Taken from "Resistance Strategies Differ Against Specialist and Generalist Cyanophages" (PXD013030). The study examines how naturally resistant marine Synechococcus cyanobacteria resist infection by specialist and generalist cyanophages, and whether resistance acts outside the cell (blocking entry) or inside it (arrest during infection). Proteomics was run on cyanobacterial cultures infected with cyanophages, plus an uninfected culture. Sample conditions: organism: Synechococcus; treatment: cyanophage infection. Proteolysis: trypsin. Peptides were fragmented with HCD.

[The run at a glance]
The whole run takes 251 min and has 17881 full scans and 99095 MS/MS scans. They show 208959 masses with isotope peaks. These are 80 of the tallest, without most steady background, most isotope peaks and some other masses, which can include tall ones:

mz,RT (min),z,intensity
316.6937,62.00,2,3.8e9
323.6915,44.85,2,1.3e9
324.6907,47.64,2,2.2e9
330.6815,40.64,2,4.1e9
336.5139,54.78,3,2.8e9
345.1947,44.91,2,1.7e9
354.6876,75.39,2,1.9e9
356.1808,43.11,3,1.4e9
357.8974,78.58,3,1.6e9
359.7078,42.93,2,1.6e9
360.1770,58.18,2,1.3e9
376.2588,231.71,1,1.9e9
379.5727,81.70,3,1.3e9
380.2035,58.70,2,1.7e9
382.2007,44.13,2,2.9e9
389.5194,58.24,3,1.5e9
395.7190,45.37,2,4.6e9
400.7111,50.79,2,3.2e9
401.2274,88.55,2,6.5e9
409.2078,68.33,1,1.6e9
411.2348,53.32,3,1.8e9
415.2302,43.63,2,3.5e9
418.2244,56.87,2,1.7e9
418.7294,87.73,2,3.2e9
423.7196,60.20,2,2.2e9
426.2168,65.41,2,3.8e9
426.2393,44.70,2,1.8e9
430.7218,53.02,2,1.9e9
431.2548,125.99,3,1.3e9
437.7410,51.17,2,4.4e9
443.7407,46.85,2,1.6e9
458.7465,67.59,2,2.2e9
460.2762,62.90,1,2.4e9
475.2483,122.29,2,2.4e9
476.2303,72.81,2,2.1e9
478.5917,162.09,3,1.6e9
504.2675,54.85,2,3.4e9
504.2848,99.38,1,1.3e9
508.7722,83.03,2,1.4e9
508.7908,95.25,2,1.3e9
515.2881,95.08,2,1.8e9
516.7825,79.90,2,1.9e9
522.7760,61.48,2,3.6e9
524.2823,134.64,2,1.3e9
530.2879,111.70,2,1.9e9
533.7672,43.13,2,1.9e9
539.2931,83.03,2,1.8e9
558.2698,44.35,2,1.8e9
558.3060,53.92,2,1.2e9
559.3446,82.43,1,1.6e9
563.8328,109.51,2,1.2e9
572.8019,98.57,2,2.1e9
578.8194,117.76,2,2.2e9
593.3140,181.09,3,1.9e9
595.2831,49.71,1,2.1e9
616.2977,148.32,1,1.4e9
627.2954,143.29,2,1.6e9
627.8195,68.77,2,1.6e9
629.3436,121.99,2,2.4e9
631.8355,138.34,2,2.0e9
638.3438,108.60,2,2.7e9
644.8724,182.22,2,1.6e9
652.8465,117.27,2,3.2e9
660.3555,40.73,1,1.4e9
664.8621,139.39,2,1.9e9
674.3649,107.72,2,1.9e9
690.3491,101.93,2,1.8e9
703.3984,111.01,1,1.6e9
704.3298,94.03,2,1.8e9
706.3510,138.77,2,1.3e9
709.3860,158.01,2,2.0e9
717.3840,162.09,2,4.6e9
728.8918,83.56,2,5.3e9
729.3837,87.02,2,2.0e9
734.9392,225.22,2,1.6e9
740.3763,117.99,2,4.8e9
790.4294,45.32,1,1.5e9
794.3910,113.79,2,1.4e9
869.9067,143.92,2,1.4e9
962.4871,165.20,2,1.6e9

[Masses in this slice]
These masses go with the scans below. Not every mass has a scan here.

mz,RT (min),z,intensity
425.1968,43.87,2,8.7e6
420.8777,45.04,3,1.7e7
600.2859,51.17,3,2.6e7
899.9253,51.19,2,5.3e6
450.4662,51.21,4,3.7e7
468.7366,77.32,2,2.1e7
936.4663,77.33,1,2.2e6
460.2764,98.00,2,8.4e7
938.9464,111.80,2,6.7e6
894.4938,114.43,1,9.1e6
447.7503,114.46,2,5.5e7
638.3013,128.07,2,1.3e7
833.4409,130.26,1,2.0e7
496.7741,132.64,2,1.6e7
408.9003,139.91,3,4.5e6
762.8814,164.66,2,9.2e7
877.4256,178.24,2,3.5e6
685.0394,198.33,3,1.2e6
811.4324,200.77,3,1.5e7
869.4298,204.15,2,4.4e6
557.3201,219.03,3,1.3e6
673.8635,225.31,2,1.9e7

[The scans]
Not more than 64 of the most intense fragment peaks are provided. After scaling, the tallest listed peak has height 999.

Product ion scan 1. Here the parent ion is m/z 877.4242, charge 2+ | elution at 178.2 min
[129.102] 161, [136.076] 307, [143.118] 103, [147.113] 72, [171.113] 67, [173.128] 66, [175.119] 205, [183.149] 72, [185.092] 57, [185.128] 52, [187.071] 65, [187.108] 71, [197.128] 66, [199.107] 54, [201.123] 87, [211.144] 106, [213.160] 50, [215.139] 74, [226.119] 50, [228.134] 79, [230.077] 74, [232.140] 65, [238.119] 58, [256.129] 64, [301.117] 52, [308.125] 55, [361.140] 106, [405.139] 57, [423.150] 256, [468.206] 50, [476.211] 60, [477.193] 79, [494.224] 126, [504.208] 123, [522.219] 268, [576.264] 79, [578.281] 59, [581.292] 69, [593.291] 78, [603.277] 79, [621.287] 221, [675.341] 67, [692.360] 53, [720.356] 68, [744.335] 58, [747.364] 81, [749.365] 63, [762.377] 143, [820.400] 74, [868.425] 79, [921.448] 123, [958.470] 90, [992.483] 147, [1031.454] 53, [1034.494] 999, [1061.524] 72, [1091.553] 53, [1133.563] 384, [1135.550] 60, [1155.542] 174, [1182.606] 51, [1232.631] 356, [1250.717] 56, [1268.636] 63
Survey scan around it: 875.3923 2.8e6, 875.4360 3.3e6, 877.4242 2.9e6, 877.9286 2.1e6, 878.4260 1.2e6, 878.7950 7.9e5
Peaks accounted for: y1 at 175.119, y2 at 232.140, y6 at 749.365, y7 at 820.400, y8 at 921.448, y9 at 992.483, y10 at 1155.542, y10(2+) at 578.281, y11 at 1268.636, b7 at 762.377, y10-CH4SO at 1091.553, b5-H2O at 468.206, b6-H2O at 581.292, parent-H2O(2+) at 868.425, internal PSA-H2O at 238.119, internal PSA at 256.129, Y immonium at 136.076
Top candidate: ETPSALYATAM[Oxidation]QELGR
Assignment confidence: 0.99

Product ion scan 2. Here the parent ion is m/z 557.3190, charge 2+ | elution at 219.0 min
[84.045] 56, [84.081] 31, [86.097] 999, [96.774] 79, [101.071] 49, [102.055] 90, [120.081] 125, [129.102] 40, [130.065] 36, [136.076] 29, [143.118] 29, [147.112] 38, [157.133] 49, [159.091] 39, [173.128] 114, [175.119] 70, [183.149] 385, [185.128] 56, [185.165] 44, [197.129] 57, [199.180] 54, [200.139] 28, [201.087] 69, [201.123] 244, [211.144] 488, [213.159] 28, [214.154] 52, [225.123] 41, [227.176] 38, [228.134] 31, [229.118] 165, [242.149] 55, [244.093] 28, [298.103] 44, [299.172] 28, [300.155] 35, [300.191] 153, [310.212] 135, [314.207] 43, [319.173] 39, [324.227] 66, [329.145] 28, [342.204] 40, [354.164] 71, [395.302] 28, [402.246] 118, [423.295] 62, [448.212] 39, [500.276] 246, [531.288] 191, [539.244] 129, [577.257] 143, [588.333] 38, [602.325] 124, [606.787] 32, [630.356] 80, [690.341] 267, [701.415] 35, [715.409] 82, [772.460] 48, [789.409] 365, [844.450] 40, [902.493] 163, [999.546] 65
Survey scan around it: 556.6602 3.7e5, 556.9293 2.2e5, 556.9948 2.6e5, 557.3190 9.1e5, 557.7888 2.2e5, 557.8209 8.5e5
Peaks accounted for: y1 at 175.119, y3 at 319.173, y4 at 448.212, y5 at 577.257, y6 at 690.341, y7 at 789.409, y8 at 902.493, y9 at 999.546, y9(2+) at 500.276, b2 at 211.144, b3 at 324.227, b4 at 423.295, a2 at 183.149, a4 at 395.302, internal IV-CO at 185.165, internal IV at 213.159, internal PIV at 310.212, internal VIE at 342.204, E-H2O immonium at 84.045, L/I immonium at 86.097, E immonium at 102.055
Top candidate: IPIVIEESGR via the M+1 peak
Assignment confidence: 0.99

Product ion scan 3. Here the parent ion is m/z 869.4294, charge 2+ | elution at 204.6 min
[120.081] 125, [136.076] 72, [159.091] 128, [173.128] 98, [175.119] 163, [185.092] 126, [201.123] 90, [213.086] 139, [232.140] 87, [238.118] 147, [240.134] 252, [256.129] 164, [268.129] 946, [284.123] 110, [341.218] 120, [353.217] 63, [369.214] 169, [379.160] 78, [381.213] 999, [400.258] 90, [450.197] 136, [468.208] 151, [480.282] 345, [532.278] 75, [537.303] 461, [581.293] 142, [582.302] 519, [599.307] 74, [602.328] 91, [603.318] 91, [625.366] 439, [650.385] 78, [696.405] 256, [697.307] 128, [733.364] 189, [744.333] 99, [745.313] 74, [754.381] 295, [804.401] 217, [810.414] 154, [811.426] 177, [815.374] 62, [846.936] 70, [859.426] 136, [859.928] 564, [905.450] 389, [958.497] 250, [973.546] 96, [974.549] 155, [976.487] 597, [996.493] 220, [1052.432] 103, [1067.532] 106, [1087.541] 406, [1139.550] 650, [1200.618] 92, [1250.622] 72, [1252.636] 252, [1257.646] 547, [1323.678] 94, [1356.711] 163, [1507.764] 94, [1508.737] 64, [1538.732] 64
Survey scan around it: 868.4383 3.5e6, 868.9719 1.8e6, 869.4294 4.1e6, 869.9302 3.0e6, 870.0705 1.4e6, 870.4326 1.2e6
Compared with scan 1, this peptide measures about 15.99 Da lighter. Recurring here: that scan's y1 and y2. Shifted by that mass: that scan's y6 to 733.364, y7 to 804.401, y8 to 905.450, y9 to 976.487, y10 to 1139.550.
Peaks accounted for: y1 at 175.119, y2 at 232.140, y5 at 602.328, y6 at 733.364, y7 at 804.401, y8 at 905.450, y9 at 976.487, y10 at 1139.550, y11 at 1252.636, y12 at 1323.678, y14 at 1507.764, y14(2+) at 754.381, b6 at 599.307, b2-H2O at 213.086, b5-H2O at 468.208, b6-H2O at 581.293, internal PSA-H2O at 238.118, internal PSA at 256.129, internal PSAL at 369.214, internal PSALY at 532.278, internal PSALYA at 603.318, Y immonium at 136.076
Top candidate: ETPSALYATAMQELGR
Assignment confidence: 0.99

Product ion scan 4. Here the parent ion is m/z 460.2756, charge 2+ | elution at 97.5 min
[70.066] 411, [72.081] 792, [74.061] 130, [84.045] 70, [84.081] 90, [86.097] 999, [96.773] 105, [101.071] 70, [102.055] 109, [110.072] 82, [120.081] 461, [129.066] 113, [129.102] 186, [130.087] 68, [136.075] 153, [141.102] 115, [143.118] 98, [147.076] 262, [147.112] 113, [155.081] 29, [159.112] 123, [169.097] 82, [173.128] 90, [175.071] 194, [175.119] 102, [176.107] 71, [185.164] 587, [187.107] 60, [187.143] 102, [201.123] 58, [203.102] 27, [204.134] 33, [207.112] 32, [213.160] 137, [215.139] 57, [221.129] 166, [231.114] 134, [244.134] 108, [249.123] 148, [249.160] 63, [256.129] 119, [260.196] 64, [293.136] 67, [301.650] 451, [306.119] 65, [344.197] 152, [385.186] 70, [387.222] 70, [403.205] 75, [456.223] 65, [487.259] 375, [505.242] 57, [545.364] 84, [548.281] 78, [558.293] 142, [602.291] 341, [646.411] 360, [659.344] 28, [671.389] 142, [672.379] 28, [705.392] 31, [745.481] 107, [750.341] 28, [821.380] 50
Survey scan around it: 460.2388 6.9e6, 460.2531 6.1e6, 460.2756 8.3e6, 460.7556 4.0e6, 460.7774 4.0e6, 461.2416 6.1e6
Peaks accounted for: y1 at 147.112, y2 at 260.196, y5 at 545.364, y6 at 646.411, y7 at 745.481, b2 at 175.071, y1-H2O at 129.102, y1-NH3 at 130.087, b3-H2O at 256.129, a2 at 147.076, internal VTSV at 387.222, V immonium at 72.081, T immonium at 74.061, K-NH3 immonium at 84.081, L/I immonium at 86.097
Top candidate: SSVTSVVLK
Assignment confidence: 0.80

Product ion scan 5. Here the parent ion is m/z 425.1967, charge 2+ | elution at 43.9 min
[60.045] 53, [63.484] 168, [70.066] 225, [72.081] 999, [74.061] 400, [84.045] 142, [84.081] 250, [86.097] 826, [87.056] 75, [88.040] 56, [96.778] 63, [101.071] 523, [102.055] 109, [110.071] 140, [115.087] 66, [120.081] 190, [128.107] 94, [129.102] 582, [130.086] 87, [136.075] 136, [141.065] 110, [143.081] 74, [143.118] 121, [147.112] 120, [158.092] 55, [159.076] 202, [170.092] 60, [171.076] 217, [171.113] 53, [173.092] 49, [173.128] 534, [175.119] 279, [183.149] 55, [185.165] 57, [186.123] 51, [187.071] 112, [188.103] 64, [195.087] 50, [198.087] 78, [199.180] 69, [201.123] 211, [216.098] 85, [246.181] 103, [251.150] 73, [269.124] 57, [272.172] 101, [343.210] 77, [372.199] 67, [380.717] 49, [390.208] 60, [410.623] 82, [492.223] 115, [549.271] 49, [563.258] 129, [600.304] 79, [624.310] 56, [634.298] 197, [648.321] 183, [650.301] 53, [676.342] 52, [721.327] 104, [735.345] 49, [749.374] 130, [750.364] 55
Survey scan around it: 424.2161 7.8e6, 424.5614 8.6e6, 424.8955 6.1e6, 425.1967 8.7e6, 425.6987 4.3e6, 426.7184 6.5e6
Peaks accounted for: y1 at 175.119, y4 at 492.223, y5 at 563.258, y6 at 634.298, y7 at 721.327, b2 at 216.098, y1-NH3 at 158.092, b2-H2O at 198.087, b3-H2O at 269.124, a1 at 101.071, a2 at 188.103, S immonium at 60.045, D immonium at 88.040
Top candidate: [Carbamidomethyl]-ASAAMADR
Assignment confidence: 0.70

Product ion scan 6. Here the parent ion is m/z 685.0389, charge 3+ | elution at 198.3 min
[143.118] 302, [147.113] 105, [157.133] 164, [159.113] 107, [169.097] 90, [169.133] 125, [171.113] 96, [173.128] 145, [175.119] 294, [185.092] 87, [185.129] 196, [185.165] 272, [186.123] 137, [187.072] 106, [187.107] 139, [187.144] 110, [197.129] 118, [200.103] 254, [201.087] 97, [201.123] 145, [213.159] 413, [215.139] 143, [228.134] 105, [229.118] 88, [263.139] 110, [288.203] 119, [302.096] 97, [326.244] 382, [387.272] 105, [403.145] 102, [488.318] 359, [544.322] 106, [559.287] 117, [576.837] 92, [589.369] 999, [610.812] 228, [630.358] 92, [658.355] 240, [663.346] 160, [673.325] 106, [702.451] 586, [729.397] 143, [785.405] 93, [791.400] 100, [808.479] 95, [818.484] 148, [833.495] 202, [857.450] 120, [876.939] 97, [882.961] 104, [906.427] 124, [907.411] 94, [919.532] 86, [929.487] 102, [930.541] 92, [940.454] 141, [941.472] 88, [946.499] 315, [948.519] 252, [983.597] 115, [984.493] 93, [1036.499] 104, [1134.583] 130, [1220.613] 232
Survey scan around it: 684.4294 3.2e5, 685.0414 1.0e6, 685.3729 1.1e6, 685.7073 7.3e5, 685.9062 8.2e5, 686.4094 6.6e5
Peaks accounted for: y1 at 175.119, y2 at 288.203, y3 at 387.272, y4 at 488.318, y5 at 589.369, y6 at 702.451, y7 at 833.495, y8 at 948.519, y10 at 1134.583, b2 at 185.129, b7 at 818.484, b8 at 919.532, b11 at 1220.613, b11(2+) at 610.812, y10-NH3(2+) at 559.287, a2 at 157.133, internal GED at 302.096, internal TGED at 403.145
Top candidate: LALK[Carbamidomethyl]TSFTGEDMLTTVLR
Assignment confidence: 0.40
Close rivals: [Carbamidomethyl]-LALKTSFTGEDMLTTVLR (0.15)

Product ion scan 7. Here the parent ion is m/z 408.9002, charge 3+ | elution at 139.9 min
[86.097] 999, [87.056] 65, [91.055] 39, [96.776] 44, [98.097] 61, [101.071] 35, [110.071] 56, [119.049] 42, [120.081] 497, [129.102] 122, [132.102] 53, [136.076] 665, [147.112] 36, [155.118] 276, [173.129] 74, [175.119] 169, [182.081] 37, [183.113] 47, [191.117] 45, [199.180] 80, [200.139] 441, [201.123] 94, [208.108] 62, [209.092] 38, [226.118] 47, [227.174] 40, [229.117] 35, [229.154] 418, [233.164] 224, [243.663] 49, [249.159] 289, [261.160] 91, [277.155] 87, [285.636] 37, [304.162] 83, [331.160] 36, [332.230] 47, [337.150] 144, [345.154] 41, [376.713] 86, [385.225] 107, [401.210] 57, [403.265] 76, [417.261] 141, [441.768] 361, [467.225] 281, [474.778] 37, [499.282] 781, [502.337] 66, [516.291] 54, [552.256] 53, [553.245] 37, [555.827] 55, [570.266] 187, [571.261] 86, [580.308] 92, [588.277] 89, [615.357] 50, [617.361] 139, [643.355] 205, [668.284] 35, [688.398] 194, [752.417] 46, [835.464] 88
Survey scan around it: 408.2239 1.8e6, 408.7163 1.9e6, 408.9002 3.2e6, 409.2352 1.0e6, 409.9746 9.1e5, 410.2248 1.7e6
Peaks accounted for: y1 at 175.119, y4 at 516.291, y6(2+) at 385.225, y7(2+) at 441.768, y8(2+) at 499.282, y9(2+) at 555.827, y6-NH3 at 752.417, y6-NH3(2+) at 376.713, a1 at 87.056, a2 at 200.139, internal ID-CO at 201.123, internal ID at 229.117, L/I immonium at 86.097, F immonium at 120.081
Top candidate: NIDLPRPFPR
Assignment confidence: 0.99
Another precursor seems to contribute: LRFPEIYER, 3+, precursor 408.22. Ions: y2 at 304.162, b3 at 417.261, y3 at 467.225, y4 at 580.308, b5 at 643.355

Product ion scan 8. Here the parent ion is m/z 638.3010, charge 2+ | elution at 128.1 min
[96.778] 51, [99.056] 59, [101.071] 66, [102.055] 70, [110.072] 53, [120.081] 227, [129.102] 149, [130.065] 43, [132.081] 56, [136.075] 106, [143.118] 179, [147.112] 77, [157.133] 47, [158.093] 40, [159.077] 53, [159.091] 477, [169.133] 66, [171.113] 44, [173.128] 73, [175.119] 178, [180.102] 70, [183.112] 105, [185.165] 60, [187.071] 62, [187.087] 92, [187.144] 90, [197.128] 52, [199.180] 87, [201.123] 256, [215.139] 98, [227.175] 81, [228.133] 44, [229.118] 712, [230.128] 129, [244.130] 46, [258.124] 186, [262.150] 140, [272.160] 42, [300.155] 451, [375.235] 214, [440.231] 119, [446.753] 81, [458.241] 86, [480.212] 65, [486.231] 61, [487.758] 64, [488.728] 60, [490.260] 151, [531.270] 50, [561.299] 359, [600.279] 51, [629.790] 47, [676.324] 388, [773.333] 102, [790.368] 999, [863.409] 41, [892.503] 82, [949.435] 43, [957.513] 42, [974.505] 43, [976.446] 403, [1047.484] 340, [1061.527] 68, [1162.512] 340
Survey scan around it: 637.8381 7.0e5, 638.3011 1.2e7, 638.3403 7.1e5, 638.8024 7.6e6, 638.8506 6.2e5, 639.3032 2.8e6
Peaks accounted for: y1 at 175.119, y2 at 262.150, y3 at 375.235, y4 at 490.260, y5 at 561.299, y6 at 676.324, y7 at 790.368, y8 at 976.446, y8(2+) at 488.728, y9 at 1047.484, y10 at 1162.512, b2 at 229.118, b3 at 300.155, b4 at 486.231, b5 at 600.279, y1-NH3 at 158.093, y8-NH3(2+) at 480.212, a2 at 201.123, a3 at 272.160, a4 at 458.241, parent-NH3(2+) at 629.790, internal DA-CO at 159.077, internal DA at 187.071, internal AW-CO at 230.128, internal AW at 258.124, W immonium at 159.091
Top candidate: IDAWNDADLSR
Assignment confidence: 0.99

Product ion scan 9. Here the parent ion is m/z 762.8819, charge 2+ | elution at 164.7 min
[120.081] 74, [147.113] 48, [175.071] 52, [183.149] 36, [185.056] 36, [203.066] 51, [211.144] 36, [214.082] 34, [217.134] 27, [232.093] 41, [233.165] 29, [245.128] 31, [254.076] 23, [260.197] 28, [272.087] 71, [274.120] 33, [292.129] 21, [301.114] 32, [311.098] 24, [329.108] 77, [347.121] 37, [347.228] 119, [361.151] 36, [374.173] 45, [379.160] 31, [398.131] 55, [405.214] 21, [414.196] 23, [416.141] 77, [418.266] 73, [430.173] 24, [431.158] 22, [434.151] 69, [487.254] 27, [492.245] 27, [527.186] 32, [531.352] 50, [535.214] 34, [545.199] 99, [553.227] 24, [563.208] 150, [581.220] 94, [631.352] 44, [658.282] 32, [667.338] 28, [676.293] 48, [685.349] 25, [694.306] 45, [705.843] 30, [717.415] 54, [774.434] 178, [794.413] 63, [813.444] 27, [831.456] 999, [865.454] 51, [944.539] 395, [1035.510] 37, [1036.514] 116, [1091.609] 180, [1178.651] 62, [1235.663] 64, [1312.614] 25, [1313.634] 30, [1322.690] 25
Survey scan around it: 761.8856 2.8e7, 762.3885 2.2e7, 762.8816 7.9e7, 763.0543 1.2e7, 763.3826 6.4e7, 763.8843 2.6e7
Peaks accounted for: y1 at 147.113, y2 at 260.197, y3 at 347.228, y4 at 418.266, y5 at 531.352, y7 at 717.415, y8 at 774.434, y9 at 831.456, y10 at 944.539, y11 at 1091.609, y12 at 1178.651, y13 at 1235.663, y14 at 1322.690, b2 at 203.066, b4 at 347.121, b5 at 434.151, b6 at 581.220, b7 at 694.306, y9-H2O at 813.444, b2-H2O at 185.056, b3-H2O at 272.087, b4-H2O at 329.108, b5-H2O at 416.141, b6-H2O at 563.208, b7-H2O at 676.293, a2 at 175.071, a6 at 553.227, internal SSG-H2O at 214.082, internal SSG at 232.093, internal GSF-H2O at 274.120, internal GSF at 292.129, internal GGGE at 301.114, internal SGSF at 379.160, internal GSFI at 405.214, F immonium at 120.081
Top candidate: DSSGSFIGGGELASLK
Assignment confidence: 0.99

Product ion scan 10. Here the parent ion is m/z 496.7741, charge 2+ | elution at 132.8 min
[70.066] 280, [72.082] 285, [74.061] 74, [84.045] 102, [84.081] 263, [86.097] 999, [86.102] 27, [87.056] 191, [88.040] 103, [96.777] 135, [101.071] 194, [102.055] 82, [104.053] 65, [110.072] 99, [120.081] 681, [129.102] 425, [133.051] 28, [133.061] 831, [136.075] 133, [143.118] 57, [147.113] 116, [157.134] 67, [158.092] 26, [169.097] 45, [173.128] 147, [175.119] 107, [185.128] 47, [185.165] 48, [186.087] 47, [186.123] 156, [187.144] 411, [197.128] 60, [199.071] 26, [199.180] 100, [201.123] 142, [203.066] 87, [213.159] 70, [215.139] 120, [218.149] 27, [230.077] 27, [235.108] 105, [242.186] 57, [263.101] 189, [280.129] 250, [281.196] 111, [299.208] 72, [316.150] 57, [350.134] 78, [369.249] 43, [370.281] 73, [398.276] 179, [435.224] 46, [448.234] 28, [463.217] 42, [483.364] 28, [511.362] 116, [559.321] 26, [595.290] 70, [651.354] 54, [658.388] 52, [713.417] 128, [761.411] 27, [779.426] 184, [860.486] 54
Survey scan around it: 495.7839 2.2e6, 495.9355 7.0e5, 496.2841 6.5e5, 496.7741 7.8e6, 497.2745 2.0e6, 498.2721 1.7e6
Peaks accounted for: y1 at 133.061, y2 at 280.129, b2 at 186.123, b3 at 299.208, b4 at 398.276, b5 at 511.362, b7 at 713.417, b8 at 860.486, y2-NH3 at 263.101, b2-NH3 at 169.097, b3-H2O at 281.196, a4 at 370.281, a5 at 483.364, internal LS-CO at 173.128, internal LV-CO at 185.165, internal LS at 201.123, internal SD at 203.066, internal LV at 213.159, internal KL at 242.186, internal LSD at 316.150, internal SDF at 350.134, internal LSDF at 463.217, V immonium at 72.082, K-NH3 immonium at 84.081, L/I immonium at 86.097, N immonium at 87.056, D immonium at 88.040, F immonium at 120.081
Top candidate: GKLVLSDFN
Assignment confidence: 0.99

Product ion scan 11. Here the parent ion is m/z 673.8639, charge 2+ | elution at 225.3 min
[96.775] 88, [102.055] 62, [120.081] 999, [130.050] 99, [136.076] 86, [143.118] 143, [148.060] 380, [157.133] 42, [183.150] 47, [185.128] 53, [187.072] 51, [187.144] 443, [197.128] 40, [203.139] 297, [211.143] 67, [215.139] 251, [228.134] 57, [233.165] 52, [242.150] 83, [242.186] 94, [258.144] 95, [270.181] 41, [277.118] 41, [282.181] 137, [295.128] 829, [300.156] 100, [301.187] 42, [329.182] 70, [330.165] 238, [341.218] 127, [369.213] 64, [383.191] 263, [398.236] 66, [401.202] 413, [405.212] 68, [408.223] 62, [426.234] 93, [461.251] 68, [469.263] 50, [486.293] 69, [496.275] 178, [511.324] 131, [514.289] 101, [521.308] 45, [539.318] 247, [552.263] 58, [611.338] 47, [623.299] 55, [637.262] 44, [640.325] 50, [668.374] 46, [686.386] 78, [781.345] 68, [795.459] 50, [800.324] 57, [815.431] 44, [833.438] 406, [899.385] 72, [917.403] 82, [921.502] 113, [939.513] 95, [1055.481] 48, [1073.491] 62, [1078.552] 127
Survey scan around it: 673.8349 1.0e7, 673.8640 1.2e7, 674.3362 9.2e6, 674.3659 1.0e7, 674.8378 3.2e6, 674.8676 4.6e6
Peaks accounted for: y1 at 148.060, y2 at 295.128, y5 at 552.263, y6 at 623.299, y8 at 833.438, b2 at 215.139, b3 at 330.165, b4 at 401.202, b5 at 514.289, b6 at 611.338, b8 at 795.459, b10 at 939.513, y1-H2O at 130.050, y2-H2O at 277.118, y8-H2O at 815.431, b2-H2O at 197.128, b4-H2O at 383.191, b5-H2O at 496.275, b10-H2O at 921.502, a2 at 187.144, a5 at 486.293, internal AL-CO at 157.133, internal LP-CO at 183.150, internal AL at 185.128, internal DA at 187.072, internal LP at 211.143, internal SGL at 258.144, internal ALP at 282.181, internal IDA at 300.156, internal LASG at 329.182, internal PLAS at 369.213, internal SGLF at 405.212, internal PLASG at 426.234, internal PLASGL at 539.318, E immonium at 102.055, F immonium at 120.081
Top candidate: TIDALPLASGLFE
Assignment confidence: 0.99

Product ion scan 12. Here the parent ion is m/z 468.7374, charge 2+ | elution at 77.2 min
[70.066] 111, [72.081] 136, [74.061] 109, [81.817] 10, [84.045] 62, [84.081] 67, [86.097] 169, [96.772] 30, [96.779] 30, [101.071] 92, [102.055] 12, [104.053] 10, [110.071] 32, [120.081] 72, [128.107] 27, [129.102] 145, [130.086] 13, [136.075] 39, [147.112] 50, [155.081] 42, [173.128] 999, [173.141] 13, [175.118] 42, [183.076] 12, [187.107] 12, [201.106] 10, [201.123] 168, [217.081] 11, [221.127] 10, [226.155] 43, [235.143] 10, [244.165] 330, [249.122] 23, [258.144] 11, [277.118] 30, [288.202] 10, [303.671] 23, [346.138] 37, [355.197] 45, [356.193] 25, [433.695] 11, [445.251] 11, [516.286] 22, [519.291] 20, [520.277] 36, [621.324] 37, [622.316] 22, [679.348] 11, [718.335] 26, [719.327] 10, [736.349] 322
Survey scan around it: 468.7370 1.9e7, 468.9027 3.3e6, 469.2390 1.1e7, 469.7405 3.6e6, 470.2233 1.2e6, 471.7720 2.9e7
Peaks accounted for: y1 at 147.112, y2 at 244.165, y4 at 520.277, y5 at 621.324, y6 at 736.349, b2 at 201.123, y1-H2O at 129.102, y1-NH3 at 130.086, y2-H2O at 226.155, y3-H2O at 355.197, y6-H2O at 718.335, y6-NH3 at 719.327, a1 at 74.061, a2 at 173.128, internal DT at 217.081, internal TF-CO at 221.127, internal TF at 249.122, internal FE at 277.118, P immonium at 70.066, V immonium at 72.081, E-H2O immonium at 84.045, K-NH3 immonium at 84.081, E immonium at 102.055, F immonium at 120.081
Top candidate: TVDTFEPK
Assignment confidence: 0.99

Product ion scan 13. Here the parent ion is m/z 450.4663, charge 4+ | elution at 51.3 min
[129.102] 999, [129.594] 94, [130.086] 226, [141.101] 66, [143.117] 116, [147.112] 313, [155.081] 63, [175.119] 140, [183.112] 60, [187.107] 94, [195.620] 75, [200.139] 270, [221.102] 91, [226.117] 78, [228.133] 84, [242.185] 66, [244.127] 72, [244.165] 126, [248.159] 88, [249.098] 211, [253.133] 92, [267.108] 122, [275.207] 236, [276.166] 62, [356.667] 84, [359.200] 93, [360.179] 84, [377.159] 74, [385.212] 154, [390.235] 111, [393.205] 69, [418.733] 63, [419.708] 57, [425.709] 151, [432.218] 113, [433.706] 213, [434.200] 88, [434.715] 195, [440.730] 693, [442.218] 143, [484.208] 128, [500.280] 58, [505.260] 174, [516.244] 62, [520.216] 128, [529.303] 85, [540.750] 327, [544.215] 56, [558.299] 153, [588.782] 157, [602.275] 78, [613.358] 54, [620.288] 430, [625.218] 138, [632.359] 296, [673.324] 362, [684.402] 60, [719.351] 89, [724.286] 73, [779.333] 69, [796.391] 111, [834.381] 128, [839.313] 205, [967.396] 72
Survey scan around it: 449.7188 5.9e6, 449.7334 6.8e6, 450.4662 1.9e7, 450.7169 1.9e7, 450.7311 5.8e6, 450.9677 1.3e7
Peaks accounted for: y1 at 147.112, y2 at 275.207, y3 at 390.235, y3(2+) at 195.620, y4 at 505.260, y4(2+) at 253.133, y5 at 620.288, y6 at 719.351, y6(2+) at 360.179, y7 at 834.381, y14(2+) at 779.333, b2 at 242.185, b8(2+) at 433.706, b10(2+) at 540.750, y1-H2O at 129.102, y1-NH3 at 130.086, y2-NH3(2+) at 129.594, y3-NH3(2+) at 187.107, y4-H2O(2+) at 244.127, y5-H2O at 602.275
Top candidate: IKDGDHAEVDVDDDKK
Assignment confidence: 0.99

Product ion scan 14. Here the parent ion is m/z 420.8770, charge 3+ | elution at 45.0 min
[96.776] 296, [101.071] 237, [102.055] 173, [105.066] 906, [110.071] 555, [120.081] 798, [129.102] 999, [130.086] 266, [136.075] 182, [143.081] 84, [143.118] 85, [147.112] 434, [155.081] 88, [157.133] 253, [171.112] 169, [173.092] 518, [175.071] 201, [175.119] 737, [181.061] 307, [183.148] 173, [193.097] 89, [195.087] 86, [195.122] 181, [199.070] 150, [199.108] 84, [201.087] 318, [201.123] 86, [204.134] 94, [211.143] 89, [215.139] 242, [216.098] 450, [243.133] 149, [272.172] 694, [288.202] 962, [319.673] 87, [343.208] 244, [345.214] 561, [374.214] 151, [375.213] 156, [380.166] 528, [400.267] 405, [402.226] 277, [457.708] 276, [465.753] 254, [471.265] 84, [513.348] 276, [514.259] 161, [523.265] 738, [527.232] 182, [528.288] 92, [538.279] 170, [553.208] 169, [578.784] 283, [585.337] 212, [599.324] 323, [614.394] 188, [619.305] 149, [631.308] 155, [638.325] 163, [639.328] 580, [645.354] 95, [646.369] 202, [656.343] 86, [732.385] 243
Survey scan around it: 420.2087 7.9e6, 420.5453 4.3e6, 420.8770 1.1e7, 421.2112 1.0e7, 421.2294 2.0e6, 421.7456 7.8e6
Peaks accounted for: y1 at 175.119, y2 at 272.172, y3 at 400.267, y4 at 513.348, y5 at 614.394, y8(2+) at 465.753, y9(2+) at 523.265, b2 at 216.098, y9-H2O(2+) at 514.259, y10-NH3(2+) at 578.784, b2-NH3 at 199.070, Q immonium at 101.071
Top candidate: SQDSDNTIKPR
Assignment confidence: 0.99

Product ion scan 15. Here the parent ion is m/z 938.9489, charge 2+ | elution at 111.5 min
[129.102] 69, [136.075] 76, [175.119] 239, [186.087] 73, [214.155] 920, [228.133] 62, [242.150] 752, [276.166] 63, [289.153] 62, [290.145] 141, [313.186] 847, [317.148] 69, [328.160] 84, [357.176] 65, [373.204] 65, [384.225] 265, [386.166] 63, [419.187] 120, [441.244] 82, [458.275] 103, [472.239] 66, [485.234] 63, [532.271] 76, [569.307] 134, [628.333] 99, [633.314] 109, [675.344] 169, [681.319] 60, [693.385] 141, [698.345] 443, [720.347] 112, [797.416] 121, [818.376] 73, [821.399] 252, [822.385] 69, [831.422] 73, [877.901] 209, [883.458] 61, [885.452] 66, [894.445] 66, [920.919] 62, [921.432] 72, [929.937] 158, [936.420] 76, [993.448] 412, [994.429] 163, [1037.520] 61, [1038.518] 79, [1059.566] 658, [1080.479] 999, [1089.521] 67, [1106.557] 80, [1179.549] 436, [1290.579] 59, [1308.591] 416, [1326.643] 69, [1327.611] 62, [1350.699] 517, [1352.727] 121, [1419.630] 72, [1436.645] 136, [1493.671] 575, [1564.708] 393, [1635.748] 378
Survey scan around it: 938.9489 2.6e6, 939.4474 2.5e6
Peaks accounted for: y1 at 175.119, y2 at 290.145, y3 at 419.187, y4 at 532.271, y5 at 633.314, y6 at 720.347, y7 at 821.399, y8 at 936.420, y9 at 993.448, y10 at 1080.479, y11 at 1179.549, y12 at 1308.591, y13 at 1436.645, y14 at 1493.671, y15 at 1564.708, y16 at 1635.748, y16(2+) at 818.376, b2 at 242.150, b3 at 313.186, b4 at 384.225, b5 at 441.244, b6 at 569.307, b7 at 698.345, b8 at 797.416, y12-H2O at 1290.579, y13-NH3 at 1419.630, b7-NH3 at 681.319, b14-H2O at 1327.611, a2 at 214.155, parent-H2O(2+) at 929.937, internal GQ at 186.087, internal AAGQ at 328.160, internal QEV at 357.176, internal AGQE at 386.166
Top candidate: [Carbamidomethyl]-ALAAGQEVSGDTSTLEDR
Assignment confidence: 0.60

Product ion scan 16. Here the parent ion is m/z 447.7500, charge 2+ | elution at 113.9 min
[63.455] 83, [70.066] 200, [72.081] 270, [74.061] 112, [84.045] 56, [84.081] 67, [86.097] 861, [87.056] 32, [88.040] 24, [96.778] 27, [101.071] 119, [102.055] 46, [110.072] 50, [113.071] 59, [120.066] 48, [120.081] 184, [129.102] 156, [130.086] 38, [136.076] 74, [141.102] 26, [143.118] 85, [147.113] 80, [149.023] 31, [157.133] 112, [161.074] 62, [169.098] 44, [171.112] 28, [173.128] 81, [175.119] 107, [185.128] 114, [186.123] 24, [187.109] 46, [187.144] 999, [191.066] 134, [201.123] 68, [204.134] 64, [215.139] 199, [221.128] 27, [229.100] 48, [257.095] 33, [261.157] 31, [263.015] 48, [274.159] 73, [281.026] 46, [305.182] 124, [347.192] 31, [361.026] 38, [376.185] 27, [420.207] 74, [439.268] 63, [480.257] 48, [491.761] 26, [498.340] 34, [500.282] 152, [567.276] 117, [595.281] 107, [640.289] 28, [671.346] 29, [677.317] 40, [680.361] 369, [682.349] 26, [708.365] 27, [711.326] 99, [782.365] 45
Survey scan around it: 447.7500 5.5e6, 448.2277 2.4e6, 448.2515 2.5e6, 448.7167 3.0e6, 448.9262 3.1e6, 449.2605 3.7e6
Peaks accounted for: y1 at 147.113, y2 at 204.134, y3 at 305.182, y6 at 680.361, b2 at 215.139, y1-H2O at 129.102, y1-NH3 at 130.086, y2-H2O at 186.123, y2-NH3 at 187.109, y4-NH3(2+) at 201.123, a1 at 74.061, a2 at 187.144, internal LFD at 376.185, K-NH3 immonium at 84.081, L/I immonium at 86.097, D immonium at 88.040, F immonium at 120.081
Top candidate: TLFDLTGK
Assignment confidence: 0.95

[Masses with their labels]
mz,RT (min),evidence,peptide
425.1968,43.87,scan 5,[Carbamidomethyl]-ASAAMADR (uncertain)
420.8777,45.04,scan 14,SQDSDNTIKPR
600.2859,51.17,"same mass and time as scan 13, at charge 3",IKDGDHAEVDVDDDKK
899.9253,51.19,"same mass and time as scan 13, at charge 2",IKDGDHAEVDVDDDKK
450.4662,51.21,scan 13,IKDGDHAEVDVDDDKK
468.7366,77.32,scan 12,TVDTFEPK
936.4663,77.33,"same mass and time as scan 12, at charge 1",TVDTFEPK
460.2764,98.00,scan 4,SSVTSVVLK (uncertain)
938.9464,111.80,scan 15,[Carbamidomethyl]-ALAAGQEVSGDTSTLEDR (uncertain)
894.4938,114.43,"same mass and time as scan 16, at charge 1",TLFDLTGK
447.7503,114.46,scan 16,TLFDLTGK
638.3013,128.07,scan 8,IDAWNDADLSR
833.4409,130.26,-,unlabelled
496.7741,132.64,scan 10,GKLVLSDFN
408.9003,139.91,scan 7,NIDLPRPFPR
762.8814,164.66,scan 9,DSSGSFIGGGELASLK
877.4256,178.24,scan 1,ETPSALYATAM[Oxidation]QELGR
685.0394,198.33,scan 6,LALK[Carbamidomethyl]TSFTGEDMLTTVLR (only a guess)
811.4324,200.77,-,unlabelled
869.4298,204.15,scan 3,ETPSALYATAMQELGR
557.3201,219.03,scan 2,IPIVIEESGR via the M+1 peak
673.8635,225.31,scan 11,TIDALPLASGLFE